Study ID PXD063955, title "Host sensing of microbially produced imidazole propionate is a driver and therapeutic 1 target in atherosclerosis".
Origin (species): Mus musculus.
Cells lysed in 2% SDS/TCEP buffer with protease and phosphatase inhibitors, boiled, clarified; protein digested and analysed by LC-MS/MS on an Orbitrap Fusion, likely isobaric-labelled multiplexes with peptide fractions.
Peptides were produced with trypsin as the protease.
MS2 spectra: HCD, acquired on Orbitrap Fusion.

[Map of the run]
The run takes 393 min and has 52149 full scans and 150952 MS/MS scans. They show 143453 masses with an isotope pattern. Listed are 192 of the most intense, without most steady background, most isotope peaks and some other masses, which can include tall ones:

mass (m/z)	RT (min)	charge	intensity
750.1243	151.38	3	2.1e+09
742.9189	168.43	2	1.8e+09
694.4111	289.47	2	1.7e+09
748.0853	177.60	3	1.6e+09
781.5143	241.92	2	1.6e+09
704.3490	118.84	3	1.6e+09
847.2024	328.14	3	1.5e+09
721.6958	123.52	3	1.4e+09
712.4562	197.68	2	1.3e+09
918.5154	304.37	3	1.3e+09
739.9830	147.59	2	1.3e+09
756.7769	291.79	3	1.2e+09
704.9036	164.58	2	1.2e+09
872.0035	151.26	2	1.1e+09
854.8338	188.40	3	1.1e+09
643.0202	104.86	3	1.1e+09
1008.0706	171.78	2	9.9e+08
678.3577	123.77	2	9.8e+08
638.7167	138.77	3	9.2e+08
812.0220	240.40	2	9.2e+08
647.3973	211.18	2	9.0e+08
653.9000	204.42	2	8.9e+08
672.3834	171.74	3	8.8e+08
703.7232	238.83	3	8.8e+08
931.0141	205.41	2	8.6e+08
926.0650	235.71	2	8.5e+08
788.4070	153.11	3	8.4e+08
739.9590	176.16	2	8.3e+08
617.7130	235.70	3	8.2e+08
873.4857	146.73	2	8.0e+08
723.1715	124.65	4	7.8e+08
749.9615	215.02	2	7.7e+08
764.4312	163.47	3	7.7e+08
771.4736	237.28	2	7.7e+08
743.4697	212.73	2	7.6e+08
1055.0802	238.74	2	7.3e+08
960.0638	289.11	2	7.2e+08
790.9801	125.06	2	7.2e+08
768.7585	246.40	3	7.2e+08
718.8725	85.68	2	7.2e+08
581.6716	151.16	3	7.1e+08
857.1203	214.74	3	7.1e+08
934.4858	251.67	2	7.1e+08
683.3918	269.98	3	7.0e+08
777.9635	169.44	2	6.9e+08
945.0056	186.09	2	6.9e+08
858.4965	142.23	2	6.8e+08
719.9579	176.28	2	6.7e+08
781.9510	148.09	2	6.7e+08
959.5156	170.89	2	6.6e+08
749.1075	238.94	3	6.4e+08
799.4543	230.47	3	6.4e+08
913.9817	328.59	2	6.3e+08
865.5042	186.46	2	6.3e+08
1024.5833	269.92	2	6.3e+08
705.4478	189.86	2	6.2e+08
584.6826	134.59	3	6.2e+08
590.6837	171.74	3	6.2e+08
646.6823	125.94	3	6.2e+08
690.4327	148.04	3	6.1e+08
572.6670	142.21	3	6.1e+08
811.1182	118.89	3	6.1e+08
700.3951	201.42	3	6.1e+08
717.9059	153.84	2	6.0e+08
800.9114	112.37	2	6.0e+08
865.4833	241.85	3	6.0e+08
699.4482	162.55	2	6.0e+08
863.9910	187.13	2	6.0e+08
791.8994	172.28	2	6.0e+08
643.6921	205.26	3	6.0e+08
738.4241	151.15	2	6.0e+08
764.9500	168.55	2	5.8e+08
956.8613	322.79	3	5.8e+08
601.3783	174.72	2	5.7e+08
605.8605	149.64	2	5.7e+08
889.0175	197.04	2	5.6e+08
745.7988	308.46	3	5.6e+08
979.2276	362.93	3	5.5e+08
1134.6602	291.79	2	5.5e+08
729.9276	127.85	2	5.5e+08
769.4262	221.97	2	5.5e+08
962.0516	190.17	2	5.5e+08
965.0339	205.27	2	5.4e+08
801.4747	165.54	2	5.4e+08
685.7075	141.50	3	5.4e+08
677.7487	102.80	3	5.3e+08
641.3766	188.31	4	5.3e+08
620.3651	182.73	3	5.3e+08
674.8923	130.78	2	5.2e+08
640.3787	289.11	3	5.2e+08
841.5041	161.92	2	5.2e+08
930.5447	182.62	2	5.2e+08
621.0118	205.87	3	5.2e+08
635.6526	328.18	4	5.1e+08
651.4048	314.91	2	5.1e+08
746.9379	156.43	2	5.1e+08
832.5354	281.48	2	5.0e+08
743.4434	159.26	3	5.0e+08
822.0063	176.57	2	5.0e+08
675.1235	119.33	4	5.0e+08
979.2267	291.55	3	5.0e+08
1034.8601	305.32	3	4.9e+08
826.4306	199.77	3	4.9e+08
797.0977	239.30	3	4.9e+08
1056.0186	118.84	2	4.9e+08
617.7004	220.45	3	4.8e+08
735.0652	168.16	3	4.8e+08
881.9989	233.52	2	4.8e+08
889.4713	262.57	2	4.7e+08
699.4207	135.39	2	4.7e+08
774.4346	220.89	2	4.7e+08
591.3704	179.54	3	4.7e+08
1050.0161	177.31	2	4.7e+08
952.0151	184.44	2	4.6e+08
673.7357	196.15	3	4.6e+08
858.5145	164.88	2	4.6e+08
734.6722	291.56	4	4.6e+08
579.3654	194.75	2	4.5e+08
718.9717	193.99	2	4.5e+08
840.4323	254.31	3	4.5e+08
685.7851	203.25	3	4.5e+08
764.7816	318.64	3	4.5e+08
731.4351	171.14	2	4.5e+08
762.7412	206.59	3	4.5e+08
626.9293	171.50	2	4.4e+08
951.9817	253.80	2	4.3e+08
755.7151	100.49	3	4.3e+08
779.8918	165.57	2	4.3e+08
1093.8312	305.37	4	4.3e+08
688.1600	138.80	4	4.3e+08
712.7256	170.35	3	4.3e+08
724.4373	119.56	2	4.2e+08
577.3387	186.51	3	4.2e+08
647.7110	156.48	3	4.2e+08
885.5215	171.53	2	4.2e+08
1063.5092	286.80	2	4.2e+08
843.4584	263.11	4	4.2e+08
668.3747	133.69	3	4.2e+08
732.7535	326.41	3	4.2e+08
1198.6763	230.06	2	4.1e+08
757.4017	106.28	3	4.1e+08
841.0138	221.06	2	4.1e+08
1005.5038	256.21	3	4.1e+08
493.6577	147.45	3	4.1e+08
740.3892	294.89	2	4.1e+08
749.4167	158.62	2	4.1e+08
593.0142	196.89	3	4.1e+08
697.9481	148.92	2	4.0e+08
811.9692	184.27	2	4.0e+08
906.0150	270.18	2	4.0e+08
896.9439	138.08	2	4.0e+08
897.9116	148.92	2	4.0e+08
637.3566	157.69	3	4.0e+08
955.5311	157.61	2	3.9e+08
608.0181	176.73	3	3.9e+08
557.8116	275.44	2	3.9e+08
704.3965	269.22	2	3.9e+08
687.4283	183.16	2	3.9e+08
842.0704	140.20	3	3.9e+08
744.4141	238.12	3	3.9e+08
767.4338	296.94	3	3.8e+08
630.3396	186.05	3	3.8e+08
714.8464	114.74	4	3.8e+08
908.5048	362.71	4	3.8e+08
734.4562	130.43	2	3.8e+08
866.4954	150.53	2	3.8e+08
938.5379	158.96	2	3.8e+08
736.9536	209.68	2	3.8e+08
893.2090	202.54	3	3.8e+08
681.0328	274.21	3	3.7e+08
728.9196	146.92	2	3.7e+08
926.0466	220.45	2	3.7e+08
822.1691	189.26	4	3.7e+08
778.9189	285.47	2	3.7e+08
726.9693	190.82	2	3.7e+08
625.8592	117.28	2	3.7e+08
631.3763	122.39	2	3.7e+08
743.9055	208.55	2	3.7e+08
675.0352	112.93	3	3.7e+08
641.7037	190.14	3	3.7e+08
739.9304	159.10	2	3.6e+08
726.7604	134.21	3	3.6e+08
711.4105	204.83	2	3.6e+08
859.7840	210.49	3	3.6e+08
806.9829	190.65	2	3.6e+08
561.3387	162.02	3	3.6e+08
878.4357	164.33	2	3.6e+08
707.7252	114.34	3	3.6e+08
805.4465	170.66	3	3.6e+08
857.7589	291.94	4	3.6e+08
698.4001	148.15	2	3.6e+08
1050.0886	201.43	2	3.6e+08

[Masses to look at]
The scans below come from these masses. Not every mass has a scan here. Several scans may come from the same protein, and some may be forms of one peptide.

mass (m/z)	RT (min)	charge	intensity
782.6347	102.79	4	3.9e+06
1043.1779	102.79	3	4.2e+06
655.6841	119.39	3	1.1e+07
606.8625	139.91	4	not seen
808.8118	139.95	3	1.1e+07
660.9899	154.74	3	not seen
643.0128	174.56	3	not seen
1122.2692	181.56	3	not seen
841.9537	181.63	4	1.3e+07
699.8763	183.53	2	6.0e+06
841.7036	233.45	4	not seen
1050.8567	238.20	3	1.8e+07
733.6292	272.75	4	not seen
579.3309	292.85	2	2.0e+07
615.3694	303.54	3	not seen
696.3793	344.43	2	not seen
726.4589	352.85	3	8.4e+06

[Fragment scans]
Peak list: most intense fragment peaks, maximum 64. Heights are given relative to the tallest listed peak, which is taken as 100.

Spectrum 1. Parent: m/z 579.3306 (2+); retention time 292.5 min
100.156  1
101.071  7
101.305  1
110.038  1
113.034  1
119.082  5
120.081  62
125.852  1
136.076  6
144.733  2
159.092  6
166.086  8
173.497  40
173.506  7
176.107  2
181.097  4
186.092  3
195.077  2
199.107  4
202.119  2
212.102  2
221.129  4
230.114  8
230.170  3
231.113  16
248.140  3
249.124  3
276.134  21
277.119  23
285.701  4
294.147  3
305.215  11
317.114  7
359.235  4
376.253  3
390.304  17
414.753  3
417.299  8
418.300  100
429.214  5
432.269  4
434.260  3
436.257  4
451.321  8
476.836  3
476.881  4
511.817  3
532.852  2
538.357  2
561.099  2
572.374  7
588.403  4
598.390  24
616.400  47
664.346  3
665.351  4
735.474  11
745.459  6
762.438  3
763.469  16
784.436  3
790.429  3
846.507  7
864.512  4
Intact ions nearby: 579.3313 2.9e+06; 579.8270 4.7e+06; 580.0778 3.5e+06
Fragment matches: 101.07 [immonium Q], 120.08 [immonium F], 166.09 [y1], 181.10 [int. PT-18], 199.11 [int. PT], 202.12 [int. TQ-28], 212.10 [int. TQ-18], 221.13 [int. TF-28], 230.11 [int. TQ], 231.11 [int. TF-18], 249.12 [int. TF], 276.13 [y2-18], 277.12 [y2-17], 294.15 [y2], 305.22 [intact tag], 390.30 [a1], 418.30 [b1], 588.40 [a3], 598.39 [b3-18], 616.40 [b3], 735.47 [a4], 745.46 [b4-18], 763.47 [b4], 846.51 [b5-18], 864.51 [b5]
Candidate: (+304.21)-LPTFTQF
Reliability: strong, 95%

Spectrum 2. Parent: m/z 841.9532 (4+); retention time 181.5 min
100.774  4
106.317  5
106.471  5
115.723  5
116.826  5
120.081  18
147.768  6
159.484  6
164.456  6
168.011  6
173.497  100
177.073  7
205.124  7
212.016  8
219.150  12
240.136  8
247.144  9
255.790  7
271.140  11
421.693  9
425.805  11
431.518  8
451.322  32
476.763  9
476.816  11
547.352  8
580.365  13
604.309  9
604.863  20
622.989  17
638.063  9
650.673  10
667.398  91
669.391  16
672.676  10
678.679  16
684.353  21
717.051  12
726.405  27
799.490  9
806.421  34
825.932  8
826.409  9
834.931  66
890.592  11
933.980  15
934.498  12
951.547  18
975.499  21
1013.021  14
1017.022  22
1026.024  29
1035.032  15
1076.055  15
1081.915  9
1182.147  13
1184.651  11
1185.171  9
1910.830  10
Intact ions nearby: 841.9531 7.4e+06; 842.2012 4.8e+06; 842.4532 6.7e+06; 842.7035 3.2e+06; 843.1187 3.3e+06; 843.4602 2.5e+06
Fragment matches: 120.08 [immonium F], 219.15 [int. VF-28], 247.14 [int. VF], 271.14 [int. VGN], 425.81 [b2^2], 451.32 [y1], 547.35 [b4^2], 580.37 [y2], 604.86 [b5^2], 667.40 [y3], 669.39 [b6^2], 726.41 [b7^2], 806.42 [b8^2], 825.93 [b9-18^2], 834.93 [b9^2], 933.98 [b11^2], 951.55 [y6], 975.50 [b12-18^2], 1026.02 [b13-18^2], 1035.03 [b13^2], 1076.06 [b14-17^2]
Candidate: (+304.21)-LK(+304.21)ENDENC(+57.02)GPTTTVFVGNISEK(+304.21)
Reliability: very strong, 99%

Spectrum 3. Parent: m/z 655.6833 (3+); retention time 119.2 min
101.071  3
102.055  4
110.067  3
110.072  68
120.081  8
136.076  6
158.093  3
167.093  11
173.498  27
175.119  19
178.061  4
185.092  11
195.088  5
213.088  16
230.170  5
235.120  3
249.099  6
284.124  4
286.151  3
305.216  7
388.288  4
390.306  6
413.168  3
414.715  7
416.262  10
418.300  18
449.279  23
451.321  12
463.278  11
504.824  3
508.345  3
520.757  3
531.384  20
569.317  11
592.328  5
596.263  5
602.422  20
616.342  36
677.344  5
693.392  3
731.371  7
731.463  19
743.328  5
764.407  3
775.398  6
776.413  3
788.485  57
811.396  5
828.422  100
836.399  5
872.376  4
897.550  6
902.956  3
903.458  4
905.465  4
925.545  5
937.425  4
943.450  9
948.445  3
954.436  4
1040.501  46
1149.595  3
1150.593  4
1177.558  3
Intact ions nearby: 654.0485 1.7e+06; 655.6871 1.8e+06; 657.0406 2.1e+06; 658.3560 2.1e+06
Fragment matches: 101.07 [immonium Q], 102.06 [immonium E], 110.07 [immonium H], 158.09 [y1-17], 167.09 [int. GH-28], 175.12 [y1], 185.09 [int. PD-28], 195.09 [int. GH], 213.09 [int. PD], 235.12 [int. HP], 284.12 [int. PDA], 286.15 [y2-17], 305.22 [intact tag], 390.31 [a1], 413.17 [int. PDAE], 414.72 [y7^2], 416.26 [y3], 418.30 [b1], 463.28 [b6^2], 520.76 [y9^2], 531.38 [b2], 569.32 [b8^2], 602.42 [b3], 616.34 [y5], 731.37 [y6], 731.46 [b4], 775.40 [b12^2], 788.49 [b5], 811.40 [y7-17], 828.42 [y7], 897.55 [a6], 925.55 [b6], 943.45 [y8], 1040.50 [y9], 1177.56 [y10]
Candidate: (+304.21)-LLAEGHPDPDAELQR
Reliability: very strong, 99%

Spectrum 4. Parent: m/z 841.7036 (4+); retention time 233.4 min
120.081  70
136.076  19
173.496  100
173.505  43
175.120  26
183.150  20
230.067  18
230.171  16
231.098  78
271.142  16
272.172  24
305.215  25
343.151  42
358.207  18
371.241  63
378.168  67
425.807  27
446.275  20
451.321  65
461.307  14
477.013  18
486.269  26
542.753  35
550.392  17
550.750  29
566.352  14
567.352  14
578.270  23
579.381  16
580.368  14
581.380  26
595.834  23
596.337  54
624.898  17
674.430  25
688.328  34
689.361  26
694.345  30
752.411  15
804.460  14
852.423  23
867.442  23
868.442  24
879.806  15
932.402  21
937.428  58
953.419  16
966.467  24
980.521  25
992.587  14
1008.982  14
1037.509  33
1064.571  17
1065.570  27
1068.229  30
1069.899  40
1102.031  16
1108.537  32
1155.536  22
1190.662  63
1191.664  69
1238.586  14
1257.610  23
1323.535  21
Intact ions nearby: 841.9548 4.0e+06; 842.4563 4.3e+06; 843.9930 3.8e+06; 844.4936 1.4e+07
Fragment matches: 120.08 [immonium F], 175.12 [y1], 272.17 [y2], 305.22 [intact tag], 371.24 [y3], 425.81 [b2^2], 486.27 [y4], 581.38 [b5^2], 624.90 [b6^2], 674.43 [b7^2], 688.33 [y6], 932.40 [y8], 1008.98 [y14^2], 1102.03 [y16^2], 1257.61 [y19^2], 1323.54 [y11]
Candidate: (+304.21)-K(+304.21)LPVDSVFNK(+304.21)FEDEDSDDVPR
Reliability: very strong, 99%

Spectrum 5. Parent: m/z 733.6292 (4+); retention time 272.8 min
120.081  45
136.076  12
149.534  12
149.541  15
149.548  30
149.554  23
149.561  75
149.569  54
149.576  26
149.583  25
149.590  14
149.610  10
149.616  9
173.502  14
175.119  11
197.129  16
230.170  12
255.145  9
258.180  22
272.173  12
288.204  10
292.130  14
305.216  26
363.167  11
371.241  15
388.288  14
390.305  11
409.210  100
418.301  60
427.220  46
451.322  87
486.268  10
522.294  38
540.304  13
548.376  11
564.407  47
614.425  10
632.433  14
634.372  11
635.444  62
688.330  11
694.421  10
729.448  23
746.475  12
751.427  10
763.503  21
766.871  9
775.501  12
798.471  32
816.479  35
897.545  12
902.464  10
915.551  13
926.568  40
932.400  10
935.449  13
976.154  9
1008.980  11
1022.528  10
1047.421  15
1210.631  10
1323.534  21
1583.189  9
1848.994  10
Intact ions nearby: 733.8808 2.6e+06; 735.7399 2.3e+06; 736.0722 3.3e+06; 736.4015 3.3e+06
Relative to scan 4, the neutral mass is about 432.30 Da lighter. Recurring here: scan 4's y1, y2, y3, y4, y6, y8, y11 and y14^2.
Fragment matches: 120.08 [immonium F], 175.12 [y1], 255.15 [y2-17], 272.17 [y2], 305.22 [intact tag], 371.24 [y3], 390.31 [a1], 418.30 [b1], 486.27 [y4], 614.43 [b3], 688.33 [y6], 694.42 [int. FNK(+304.21)], 729.45 [b4], 798.47 [b5-18], 816.48 [b5], 897.55 [b6-18], 915.55 [b6], 932.40 [y8], 935.45 [y13^2], 1008.98 [y14^2], 1047.42 [y9], 1323.53 [y11]
Candidate: (+304.21)-LPVDSVFNK(+304.21)FEDEDSDDVPR
Reliability: very strong, 99%

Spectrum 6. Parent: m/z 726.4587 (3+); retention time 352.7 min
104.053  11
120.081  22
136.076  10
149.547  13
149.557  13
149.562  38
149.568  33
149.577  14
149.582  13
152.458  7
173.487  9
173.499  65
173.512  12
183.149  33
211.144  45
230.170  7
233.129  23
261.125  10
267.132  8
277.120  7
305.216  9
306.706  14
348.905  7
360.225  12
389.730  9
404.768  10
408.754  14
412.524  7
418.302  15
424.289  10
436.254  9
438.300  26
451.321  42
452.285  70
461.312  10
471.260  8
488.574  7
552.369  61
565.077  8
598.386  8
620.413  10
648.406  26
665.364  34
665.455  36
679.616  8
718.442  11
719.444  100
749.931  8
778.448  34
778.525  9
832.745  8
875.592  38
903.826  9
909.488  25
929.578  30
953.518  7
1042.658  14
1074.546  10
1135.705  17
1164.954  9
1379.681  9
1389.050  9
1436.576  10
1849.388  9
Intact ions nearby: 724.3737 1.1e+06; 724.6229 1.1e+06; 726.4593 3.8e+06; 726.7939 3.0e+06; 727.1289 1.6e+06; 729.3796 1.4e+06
Fragment matches: 120.08 [immonium F], 136.08 [immonium Y], 183.15 [int. PL-28], 211.14 [int. PL], 233.13 [int. PY-28], 261.13 [int. PY], 305.22 [intact tag], 424.29 [a1], 438.30 [y5^2], 451.32 [y1], 452.29 [b1], 471.26 [int. IPYP], 552.37 [y2], 620.41 [a3], 648.41 [b3], 665.46 [y3], 719.44 [b4], 875.59 [y5], 929.58 [b6], 1042.66 [b7], 1135.71 [y7]
Candidate: (+304.21)-FPVAPLIPYPLITK(+304.21)
Reliability: very strong, 99%

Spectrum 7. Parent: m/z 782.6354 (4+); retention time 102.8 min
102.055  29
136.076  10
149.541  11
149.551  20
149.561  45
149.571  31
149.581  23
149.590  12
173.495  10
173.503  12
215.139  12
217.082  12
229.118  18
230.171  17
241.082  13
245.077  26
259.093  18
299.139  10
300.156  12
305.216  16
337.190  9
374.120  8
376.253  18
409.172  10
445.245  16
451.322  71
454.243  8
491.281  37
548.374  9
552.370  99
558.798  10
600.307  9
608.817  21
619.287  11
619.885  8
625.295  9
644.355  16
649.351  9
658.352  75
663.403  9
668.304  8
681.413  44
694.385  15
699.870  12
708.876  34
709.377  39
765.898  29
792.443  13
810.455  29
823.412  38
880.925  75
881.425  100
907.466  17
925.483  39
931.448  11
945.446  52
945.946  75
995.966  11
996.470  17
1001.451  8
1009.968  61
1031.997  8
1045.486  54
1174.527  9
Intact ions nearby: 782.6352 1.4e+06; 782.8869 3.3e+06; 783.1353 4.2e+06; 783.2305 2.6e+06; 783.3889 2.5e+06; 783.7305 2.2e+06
Fragment matches: 102.06 [immonium E], 217.08 [int. DE-28], 229.12 [int. LD], 241.08 [int. EE-18], 245.08 [int. DE], 259.09 [int. EE], 300.16 [int. ALD], 305.22 [intact tag], 374.12 [int. DEE], 376.25 [b1], 445.25 [b6^2], 451.32 [y1], 454.24 [y5-18^2], 491.28 [b2], 552.37 [y2], 600.31 [b9-17^2], 608.82 [b9^2], 649.35 [b10-18^2], 658.35 [b10^2], 663.40 [y3-18], 681.41 [y3], 699.87 [b11-18^2], 708.88 [b11^2], 709.38 [b11^2 isotope], 765.90 [b12^2], 792.44 [y4-18], 810.46 [y4], 823.41 [b13^2], 880.93 [b14^2], 881.43 [b14^2 isotope], 907.47 [y5-18], 925.48 [y5], 945.45 [b15^2], 945.95 [b15^2 isotope], 1001.45 [b16-17^2], 1009.97 [b16^2], 1045.49 [b17^2]
Candidate: (+304.21)-AN(+0.98)GNARPETVTNDDEEALDEETK(+304.21)
Reliability: very strong, 98%

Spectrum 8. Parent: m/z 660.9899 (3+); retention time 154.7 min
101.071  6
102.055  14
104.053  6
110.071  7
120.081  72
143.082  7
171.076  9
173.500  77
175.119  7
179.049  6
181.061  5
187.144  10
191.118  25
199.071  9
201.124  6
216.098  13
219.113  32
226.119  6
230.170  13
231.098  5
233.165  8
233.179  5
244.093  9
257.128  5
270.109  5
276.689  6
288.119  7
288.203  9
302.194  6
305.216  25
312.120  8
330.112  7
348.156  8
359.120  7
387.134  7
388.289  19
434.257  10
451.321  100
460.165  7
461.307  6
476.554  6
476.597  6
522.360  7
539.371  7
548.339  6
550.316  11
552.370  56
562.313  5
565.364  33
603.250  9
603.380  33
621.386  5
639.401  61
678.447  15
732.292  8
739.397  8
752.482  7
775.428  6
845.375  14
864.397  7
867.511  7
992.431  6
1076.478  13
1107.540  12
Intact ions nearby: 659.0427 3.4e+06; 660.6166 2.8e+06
Fragment matches: 102.06 [immonium E], 104.05 [immonium M], 120.08 [immonium F], 191.12 [a2], 201.12 [int. LS], 216.10 [int. TN], 219.11 [b2], 244.09 [int. NE], 270.11 [int. AES-18], 276.69 [y2^2], 288.12 [int. AES], 305.22 [intact tag], 348.16 [b3], 359.12 [int. NED], 434.26 [y5^2], 451.32 [y1], 460.17 [int. TNED], 552.37 [y2], 621.39 [y3-18], 639.40 [y3], 752.48 [y4], 867.51 [y5]
Candidate: FAESMGFTNEDLSTK(+304.21)
Reliability: very strong, 99%

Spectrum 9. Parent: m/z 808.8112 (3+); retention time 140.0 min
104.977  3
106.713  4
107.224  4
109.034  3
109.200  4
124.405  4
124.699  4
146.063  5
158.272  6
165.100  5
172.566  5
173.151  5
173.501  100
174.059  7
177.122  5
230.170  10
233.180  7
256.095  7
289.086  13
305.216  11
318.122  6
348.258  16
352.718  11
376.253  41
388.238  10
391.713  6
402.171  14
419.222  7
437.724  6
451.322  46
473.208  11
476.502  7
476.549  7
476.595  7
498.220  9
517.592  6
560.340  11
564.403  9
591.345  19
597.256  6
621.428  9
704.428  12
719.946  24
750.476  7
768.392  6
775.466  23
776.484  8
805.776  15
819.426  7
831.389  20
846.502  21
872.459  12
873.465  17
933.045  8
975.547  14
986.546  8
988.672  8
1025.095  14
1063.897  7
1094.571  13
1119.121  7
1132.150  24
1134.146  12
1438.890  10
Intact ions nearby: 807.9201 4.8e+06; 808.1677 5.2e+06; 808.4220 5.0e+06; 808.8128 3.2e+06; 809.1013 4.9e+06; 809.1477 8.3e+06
Fragment matches: 305.22 [intact tag], 348.26 [a1], 376.25 [b1], 451.32 [y1], 498.22 [int. PSPTD], 560.34 [b3], 719.95 [y7^2], 776.48 [y8^2], 873.47 [b6], 933.05 [y11^2], 986.55 [b7], 1025.10 [y13^2], 1438.89 [y7]
Candidate: (+304.21)-APSPTDLPESEIK(+304.21)K(+304.21)
Reliability: strong, 90%

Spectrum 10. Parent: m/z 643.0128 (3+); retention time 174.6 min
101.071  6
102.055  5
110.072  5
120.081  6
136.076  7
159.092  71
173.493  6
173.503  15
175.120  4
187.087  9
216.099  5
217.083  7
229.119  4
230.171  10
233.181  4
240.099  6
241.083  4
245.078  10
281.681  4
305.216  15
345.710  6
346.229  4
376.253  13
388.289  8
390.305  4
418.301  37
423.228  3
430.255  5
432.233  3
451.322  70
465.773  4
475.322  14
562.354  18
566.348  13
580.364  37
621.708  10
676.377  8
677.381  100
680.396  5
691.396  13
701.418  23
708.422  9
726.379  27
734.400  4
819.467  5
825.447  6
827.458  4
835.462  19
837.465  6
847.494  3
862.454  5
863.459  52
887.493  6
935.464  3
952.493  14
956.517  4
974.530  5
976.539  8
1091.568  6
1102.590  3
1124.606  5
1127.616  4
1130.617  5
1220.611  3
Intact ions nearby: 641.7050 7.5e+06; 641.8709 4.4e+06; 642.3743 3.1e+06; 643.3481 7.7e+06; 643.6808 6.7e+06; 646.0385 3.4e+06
Fragment matches: 101.07 [immonium Q], 102.06 [immonium E], 159.09 [immonium W], 305.22 [intact tag], 390.31 [a1], 418.30 [b1], 451.32 [y1], 566.35 [y2], 701.42 [b4], 726.38 [y3], 825.45 [y4], 887.49 [b5], 956.52 [b6-18], 974.53 [b6], 1102.59 [b7]
Candidate: (+304.21)-LPEGWSQVC(+57.02)DK(+304.21)
Reliability: very strong, 99%

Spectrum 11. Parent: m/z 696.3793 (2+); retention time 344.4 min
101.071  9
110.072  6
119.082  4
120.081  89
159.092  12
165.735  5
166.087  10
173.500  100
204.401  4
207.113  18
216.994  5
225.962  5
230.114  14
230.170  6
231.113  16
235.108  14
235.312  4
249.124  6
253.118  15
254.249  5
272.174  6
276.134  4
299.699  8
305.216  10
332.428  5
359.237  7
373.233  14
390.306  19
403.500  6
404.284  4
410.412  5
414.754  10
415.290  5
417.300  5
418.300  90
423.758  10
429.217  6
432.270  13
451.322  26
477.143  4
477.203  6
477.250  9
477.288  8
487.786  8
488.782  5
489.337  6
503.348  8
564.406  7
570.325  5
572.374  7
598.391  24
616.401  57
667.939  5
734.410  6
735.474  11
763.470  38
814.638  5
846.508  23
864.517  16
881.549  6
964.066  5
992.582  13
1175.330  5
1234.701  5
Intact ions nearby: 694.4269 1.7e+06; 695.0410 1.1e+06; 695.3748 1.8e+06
Relative to scan 1, this peptide measures about 234.10 Da heavier. Recurring here: scan 1's b1, b3, b4, b5 and y1.
Fragment matches: 101.07 [immonium Q], 120.08 [immonium F], 166.09 [y1], 230.11 [int. TQ], 231.11 [int. TF-18], 235.11 [y2-18], 249.12 [int. TF], 253.12 [y2], 276.13 [int. QF], 305.22 [intact tag], 390.31 [a1], 418.30 [b1], 598.39 [b3-18], 616.40 [b3], 735.47 [a4], 763.47 [b4], 846.51 [b5-18], 864.52 [b5], 992.58 [b6]
Candidate: (+304.21)-LPTFTQFSF
Reliability: very strong, 99%

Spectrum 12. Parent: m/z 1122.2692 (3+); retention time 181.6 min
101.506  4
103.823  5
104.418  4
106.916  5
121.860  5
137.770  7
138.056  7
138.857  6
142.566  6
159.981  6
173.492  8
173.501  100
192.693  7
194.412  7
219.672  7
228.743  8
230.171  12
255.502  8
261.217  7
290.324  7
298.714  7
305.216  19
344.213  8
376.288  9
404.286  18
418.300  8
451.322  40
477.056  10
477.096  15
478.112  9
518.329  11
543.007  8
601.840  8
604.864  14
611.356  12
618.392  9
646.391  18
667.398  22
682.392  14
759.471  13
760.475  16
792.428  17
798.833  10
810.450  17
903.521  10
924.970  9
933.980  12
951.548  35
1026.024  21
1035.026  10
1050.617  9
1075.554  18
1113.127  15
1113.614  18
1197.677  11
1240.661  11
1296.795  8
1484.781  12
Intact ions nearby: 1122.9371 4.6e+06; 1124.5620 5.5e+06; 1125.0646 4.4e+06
Same neutral mass as scan 2, in a different charge state and at about the same time. Shared peaks include scan 2's b5^2, b11^2, b13^2, y1, y3 and y6.
Fragment matches: 305.22 [intact tag], 418.30 [b1], 451.32 [y1], 604.86 [b5^2], 667.40 [y3], 924.97 [b11-18^2], 933.98 [b11^2], 951.55 [y6], 1026.02 [b13-18^2], 1035.03 [b13^2], 1050.62 [y7], 1075.55 [b14-18^2], 1197.68 [y8]
Candidate: (+304.21)-LK(+304.21)ENDENC(+57.02)GPTTTVFVGNISEK(+304.21)
Reliability: strong, 90%
Probable second peptide in the scan: (+304.21)-VNQIGSVTESLQAC(+57.02)K(+304.21) (2+, m/z 1121.62): 518.33 [b2], 611.36 [y2], 646.39 [b3], 682.39 [y3], 759.47 [b4], 810.45 [y4], 903.52 [b6], 1240.66 [y8]

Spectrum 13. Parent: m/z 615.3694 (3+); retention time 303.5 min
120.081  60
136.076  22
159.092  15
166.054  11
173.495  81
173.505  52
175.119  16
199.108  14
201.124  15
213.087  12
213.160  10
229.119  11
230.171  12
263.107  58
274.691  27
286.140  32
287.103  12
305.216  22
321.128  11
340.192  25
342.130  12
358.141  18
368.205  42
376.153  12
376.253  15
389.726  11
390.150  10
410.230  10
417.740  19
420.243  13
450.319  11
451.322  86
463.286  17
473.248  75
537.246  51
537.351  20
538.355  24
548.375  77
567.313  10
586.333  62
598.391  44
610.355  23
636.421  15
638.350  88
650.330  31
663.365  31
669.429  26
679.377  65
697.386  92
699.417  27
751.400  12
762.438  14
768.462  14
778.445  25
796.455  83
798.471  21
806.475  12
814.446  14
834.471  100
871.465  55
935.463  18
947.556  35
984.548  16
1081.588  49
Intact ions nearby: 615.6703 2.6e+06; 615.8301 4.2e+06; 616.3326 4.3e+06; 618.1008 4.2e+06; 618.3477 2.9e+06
Fragment matches: 120.08 [immonium F], 305.22 [intact tag], 420.24 [b1], 451.32 [y1], 567.31 [b2], 598.39 [y2], 610.36 [a3], 638.35 [b3], 669.43 [y3], 798.47 [y4], 806.48 [a5], 834.47 [b5], 947.56 [b6]
Candidate: (+304.21)-DFAPVIVEAFK(+304.21)
Reliability: strong, 90%

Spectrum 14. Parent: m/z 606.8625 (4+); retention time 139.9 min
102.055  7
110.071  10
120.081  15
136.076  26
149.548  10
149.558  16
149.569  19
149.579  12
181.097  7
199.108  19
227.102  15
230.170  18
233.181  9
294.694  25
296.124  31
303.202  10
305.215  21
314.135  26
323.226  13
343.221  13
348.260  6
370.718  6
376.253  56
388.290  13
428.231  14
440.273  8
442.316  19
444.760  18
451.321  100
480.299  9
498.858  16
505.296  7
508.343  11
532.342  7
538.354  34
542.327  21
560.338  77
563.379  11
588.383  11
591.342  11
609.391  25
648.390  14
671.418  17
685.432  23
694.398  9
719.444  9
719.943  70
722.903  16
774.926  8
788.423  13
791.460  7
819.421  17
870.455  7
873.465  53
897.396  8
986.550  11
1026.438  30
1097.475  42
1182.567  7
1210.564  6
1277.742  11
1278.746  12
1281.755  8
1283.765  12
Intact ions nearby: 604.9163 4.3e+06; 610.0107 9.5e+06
The same neutral mass as scan 9, in a different charge state and at about the same time. Recurring here: scan 9's b1, b3, b6, b7, y1 and y7^2.
Fragment matches: 102.06 [immonium E], 296.12 [int. PTD-18], 305.22 [intact tag], 314.14 [int. PTD], 348.26 [a1], 376.25 [b1], 442.32 [y2^2], 451.32 [y1], 480.30 [y7^3], 498.86 [y3^2], 532.34 [a3], 542.33 [b3-18], 560.34 [b3], 563.38 [y4^2], 671.42 [y6^2], 719.94 [y7^2], 873.47 [b6], 986.55 [b7]
Candidate: (+304.21)-APSPTDLPESEIK(+304.21)K(+304.21)
Reliability: very strong, 99%

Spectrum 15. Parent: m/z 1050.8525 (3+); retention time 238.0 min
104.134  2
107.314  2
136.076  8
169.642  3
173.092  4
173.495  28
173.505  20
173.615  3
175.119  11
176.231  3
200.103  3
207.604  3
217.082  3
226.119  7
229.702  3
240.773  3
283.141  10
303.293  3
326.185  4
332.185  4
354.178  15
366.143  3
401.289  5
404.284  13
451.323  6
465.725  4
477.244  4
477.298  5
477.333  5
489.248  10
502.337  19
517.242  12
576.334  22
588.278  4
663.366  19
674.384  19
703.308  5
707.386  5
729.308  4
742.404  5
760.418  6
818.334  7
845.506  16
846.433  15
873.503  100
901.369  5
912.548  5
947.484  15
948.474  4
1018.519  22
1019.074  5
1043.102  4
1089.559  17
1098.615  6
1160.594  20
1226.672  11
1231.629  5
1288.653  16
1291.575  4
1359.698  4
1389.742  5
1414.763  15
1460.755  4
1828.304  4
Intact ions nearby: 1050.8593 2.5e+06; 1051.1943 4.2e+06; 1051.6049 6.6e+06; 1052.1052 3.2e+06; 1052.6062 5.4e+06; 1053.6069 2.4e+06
Fragment matches: 136.08 [immonium Y], 173.09 [int. TA], 175.12 [y1], 200.10 [int. AGA], 217.08 [int. DT], 226.12 [int. PGA], 283.14 [int. PGAG], 354.18 [int. PGAGA], 401.29 [y3], 404.28 [b1], 502.34 [y4], 517.24 [int. PGAGAY], 576.33 [b3], 663.37 [b4], 674.38 [y6], 742.40 [b5-18], 760.42 [b5], 845.51 [a6], 846.43 [y8], 873.50 [b6], 947.48 [y9], 1018.52 [y10], 1089.56 [y11], 1098.62 [b9], 1160.59 [y12], 1226.67 [b11], 1231.63 [y13], 1288.65 [y14], 1359.70 [y15], 1389.74 [b12]
Candidate: (+304.21)-VGDSPIPGAGAYADDTAGAAAATGDGDTLLR
Reliability: very strong, 99%

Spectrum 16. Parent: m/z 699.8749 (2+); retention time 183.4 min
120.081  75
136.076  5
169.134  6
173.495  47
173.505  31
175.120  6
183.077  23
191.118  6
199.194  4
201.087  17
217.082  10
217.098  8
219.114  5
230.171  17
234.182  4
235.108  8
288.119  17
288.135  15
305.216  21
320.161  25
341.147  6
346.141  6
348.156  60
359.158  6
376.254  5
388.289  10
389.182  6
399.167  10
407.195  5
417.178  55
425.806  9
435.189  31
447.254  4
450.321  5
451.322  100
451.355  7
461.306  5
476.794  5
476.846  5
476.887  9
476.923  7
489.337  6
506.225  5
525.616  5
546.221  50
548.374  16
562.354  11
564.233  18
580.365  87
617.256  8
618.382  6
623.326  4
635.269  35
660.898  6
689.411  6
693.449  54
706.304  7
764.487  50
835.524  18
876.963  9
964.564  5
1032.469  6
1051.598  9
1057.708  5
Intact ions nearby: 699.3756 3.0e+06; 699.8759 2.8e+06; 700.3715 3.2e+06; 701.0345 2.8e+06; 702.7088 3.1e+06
Fragment matches: 120.08 [immonium F], 183.08 [b2-18], 191.12 [int. AF-28], 201.09 [b2], 217.08 [int. SE], 217.10 [int. FS-18], 219.11 [int. AF], 235.11 [int. FS], 288.12 [int. SEA], 305.22 [intact tag], 320.16 [a3], 348.16 [b3], 359.16 [int. SEAA], 407.20 [a4], 417.18 [b4-18], 435.19 [b4], 451.32 [y1], 546.22 [b5-18], 562.35 [y2-18], 564.23 [b5], 580.37 [y2], 617.26 [b6-18], 635.27 [b6], 693.45 [y3], 706.30 [b7], 764.49 [y4], 835.52 [y5], 964.56 [y6], 1051.60 [y7]
Candidate: (+42.01)-SAFSEAALEK(+304.21)
Reliability: very strong, 99%

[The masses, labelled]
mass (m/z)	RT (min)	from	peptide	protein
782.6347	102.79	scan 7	(+304.21)-AN(+0.98)GNARPETVTNDDEEALDEETK(+304.21)	Rbm25
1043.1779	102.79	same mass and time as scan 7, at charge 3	(+304.21)-AN(+0.98)GNARPETVTNDDEEALDEETK(+304.21)	Rbm25
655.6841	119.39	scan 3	(+304.21)-LLAEGHPDPDAELQR	Rbm25
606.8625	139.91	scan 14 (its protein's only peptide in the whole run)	(+304.21)-APSPTDLPESEIK(+304.21)K(+304.21)	Sh3kbp1 (or a close relative) (rests on one peptide)
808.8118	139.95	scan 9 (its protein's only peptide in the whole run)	(+304.21)-APSPTDLPESEIK(+304.21)K(+304.21)	Sh3kbp1 (or a close relative) (rests on one peptide)
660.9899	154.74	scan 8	FAESMGFTNEDLSTK(+304.21)	Aga
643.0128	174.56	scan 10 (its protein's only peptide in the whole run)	(+304.21)-LPEGWSQVC(+57.02)DK(+304.21)	Loxl3 (rests on one peptide)
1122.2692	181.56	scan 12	(+304.21)-LK(+304.21)ENDENC(+57.02)GPTTTVFVGNISEK(+304.21)	Rbm25
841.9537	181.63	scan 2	(+304.21)-LK(+304.21)ENDENC(+57.02)GPTTTVFVGNISEK(+304.21)	Rbm25
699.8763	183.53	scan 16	(+42.01)-SAFSEAALEK(+304.21)	Rprd1a
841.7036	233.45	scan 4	(+304.21)-K(+304.21)LPVDSVFNK(+304.21)FEDEDSDDVPR	Rbm25
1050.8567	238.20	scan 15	(+304.21)-VGDSPIPGAGAYADDTAGAAAATGDGDTLLR	Aga
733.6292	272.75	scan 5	(+304.21)-LPVDSVFNK(+304.21)FEDEDSDDVPR	Rbm25
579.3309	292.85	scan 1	(+304.21)-LPTFTQF	Aga
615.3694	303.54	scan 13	(+304.21)-DFAPVIVEAFK(+304.21)	Rprd1a
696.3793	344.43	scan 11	(+304.21)-LPTFTQFSF	Aga
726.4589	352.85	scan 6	(+304.21)-FPVAPLIPYPLITK(+304.21)	Rbm25

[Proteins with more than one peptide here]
- Scans 1, 8, 11 and 15: 4 peptides of N(4)-(beta-N-acetylglucosaminyl)-L-asparaginase (Aga, Q64191). These scans cover residues 135-149, 235-265 and 320-328 of its 346 residues.
- Scans 2, 3, 4, 5, 6, 7 and 12: 6 peptides of RNA-binding protein 25 (Rbm25, B2RY56). These scans cover residues 76-97, 178-200, 247-260, 545-559 and 683-703 of its 838 residues.
- Scans 13 and 16: 2 peptides of Regulation of nuclear pre-mRNA domain-containing protein 1A (Rprd1a, Q8VDS4). These scans cover residues 2-11 and 80-90 of its 312 residues.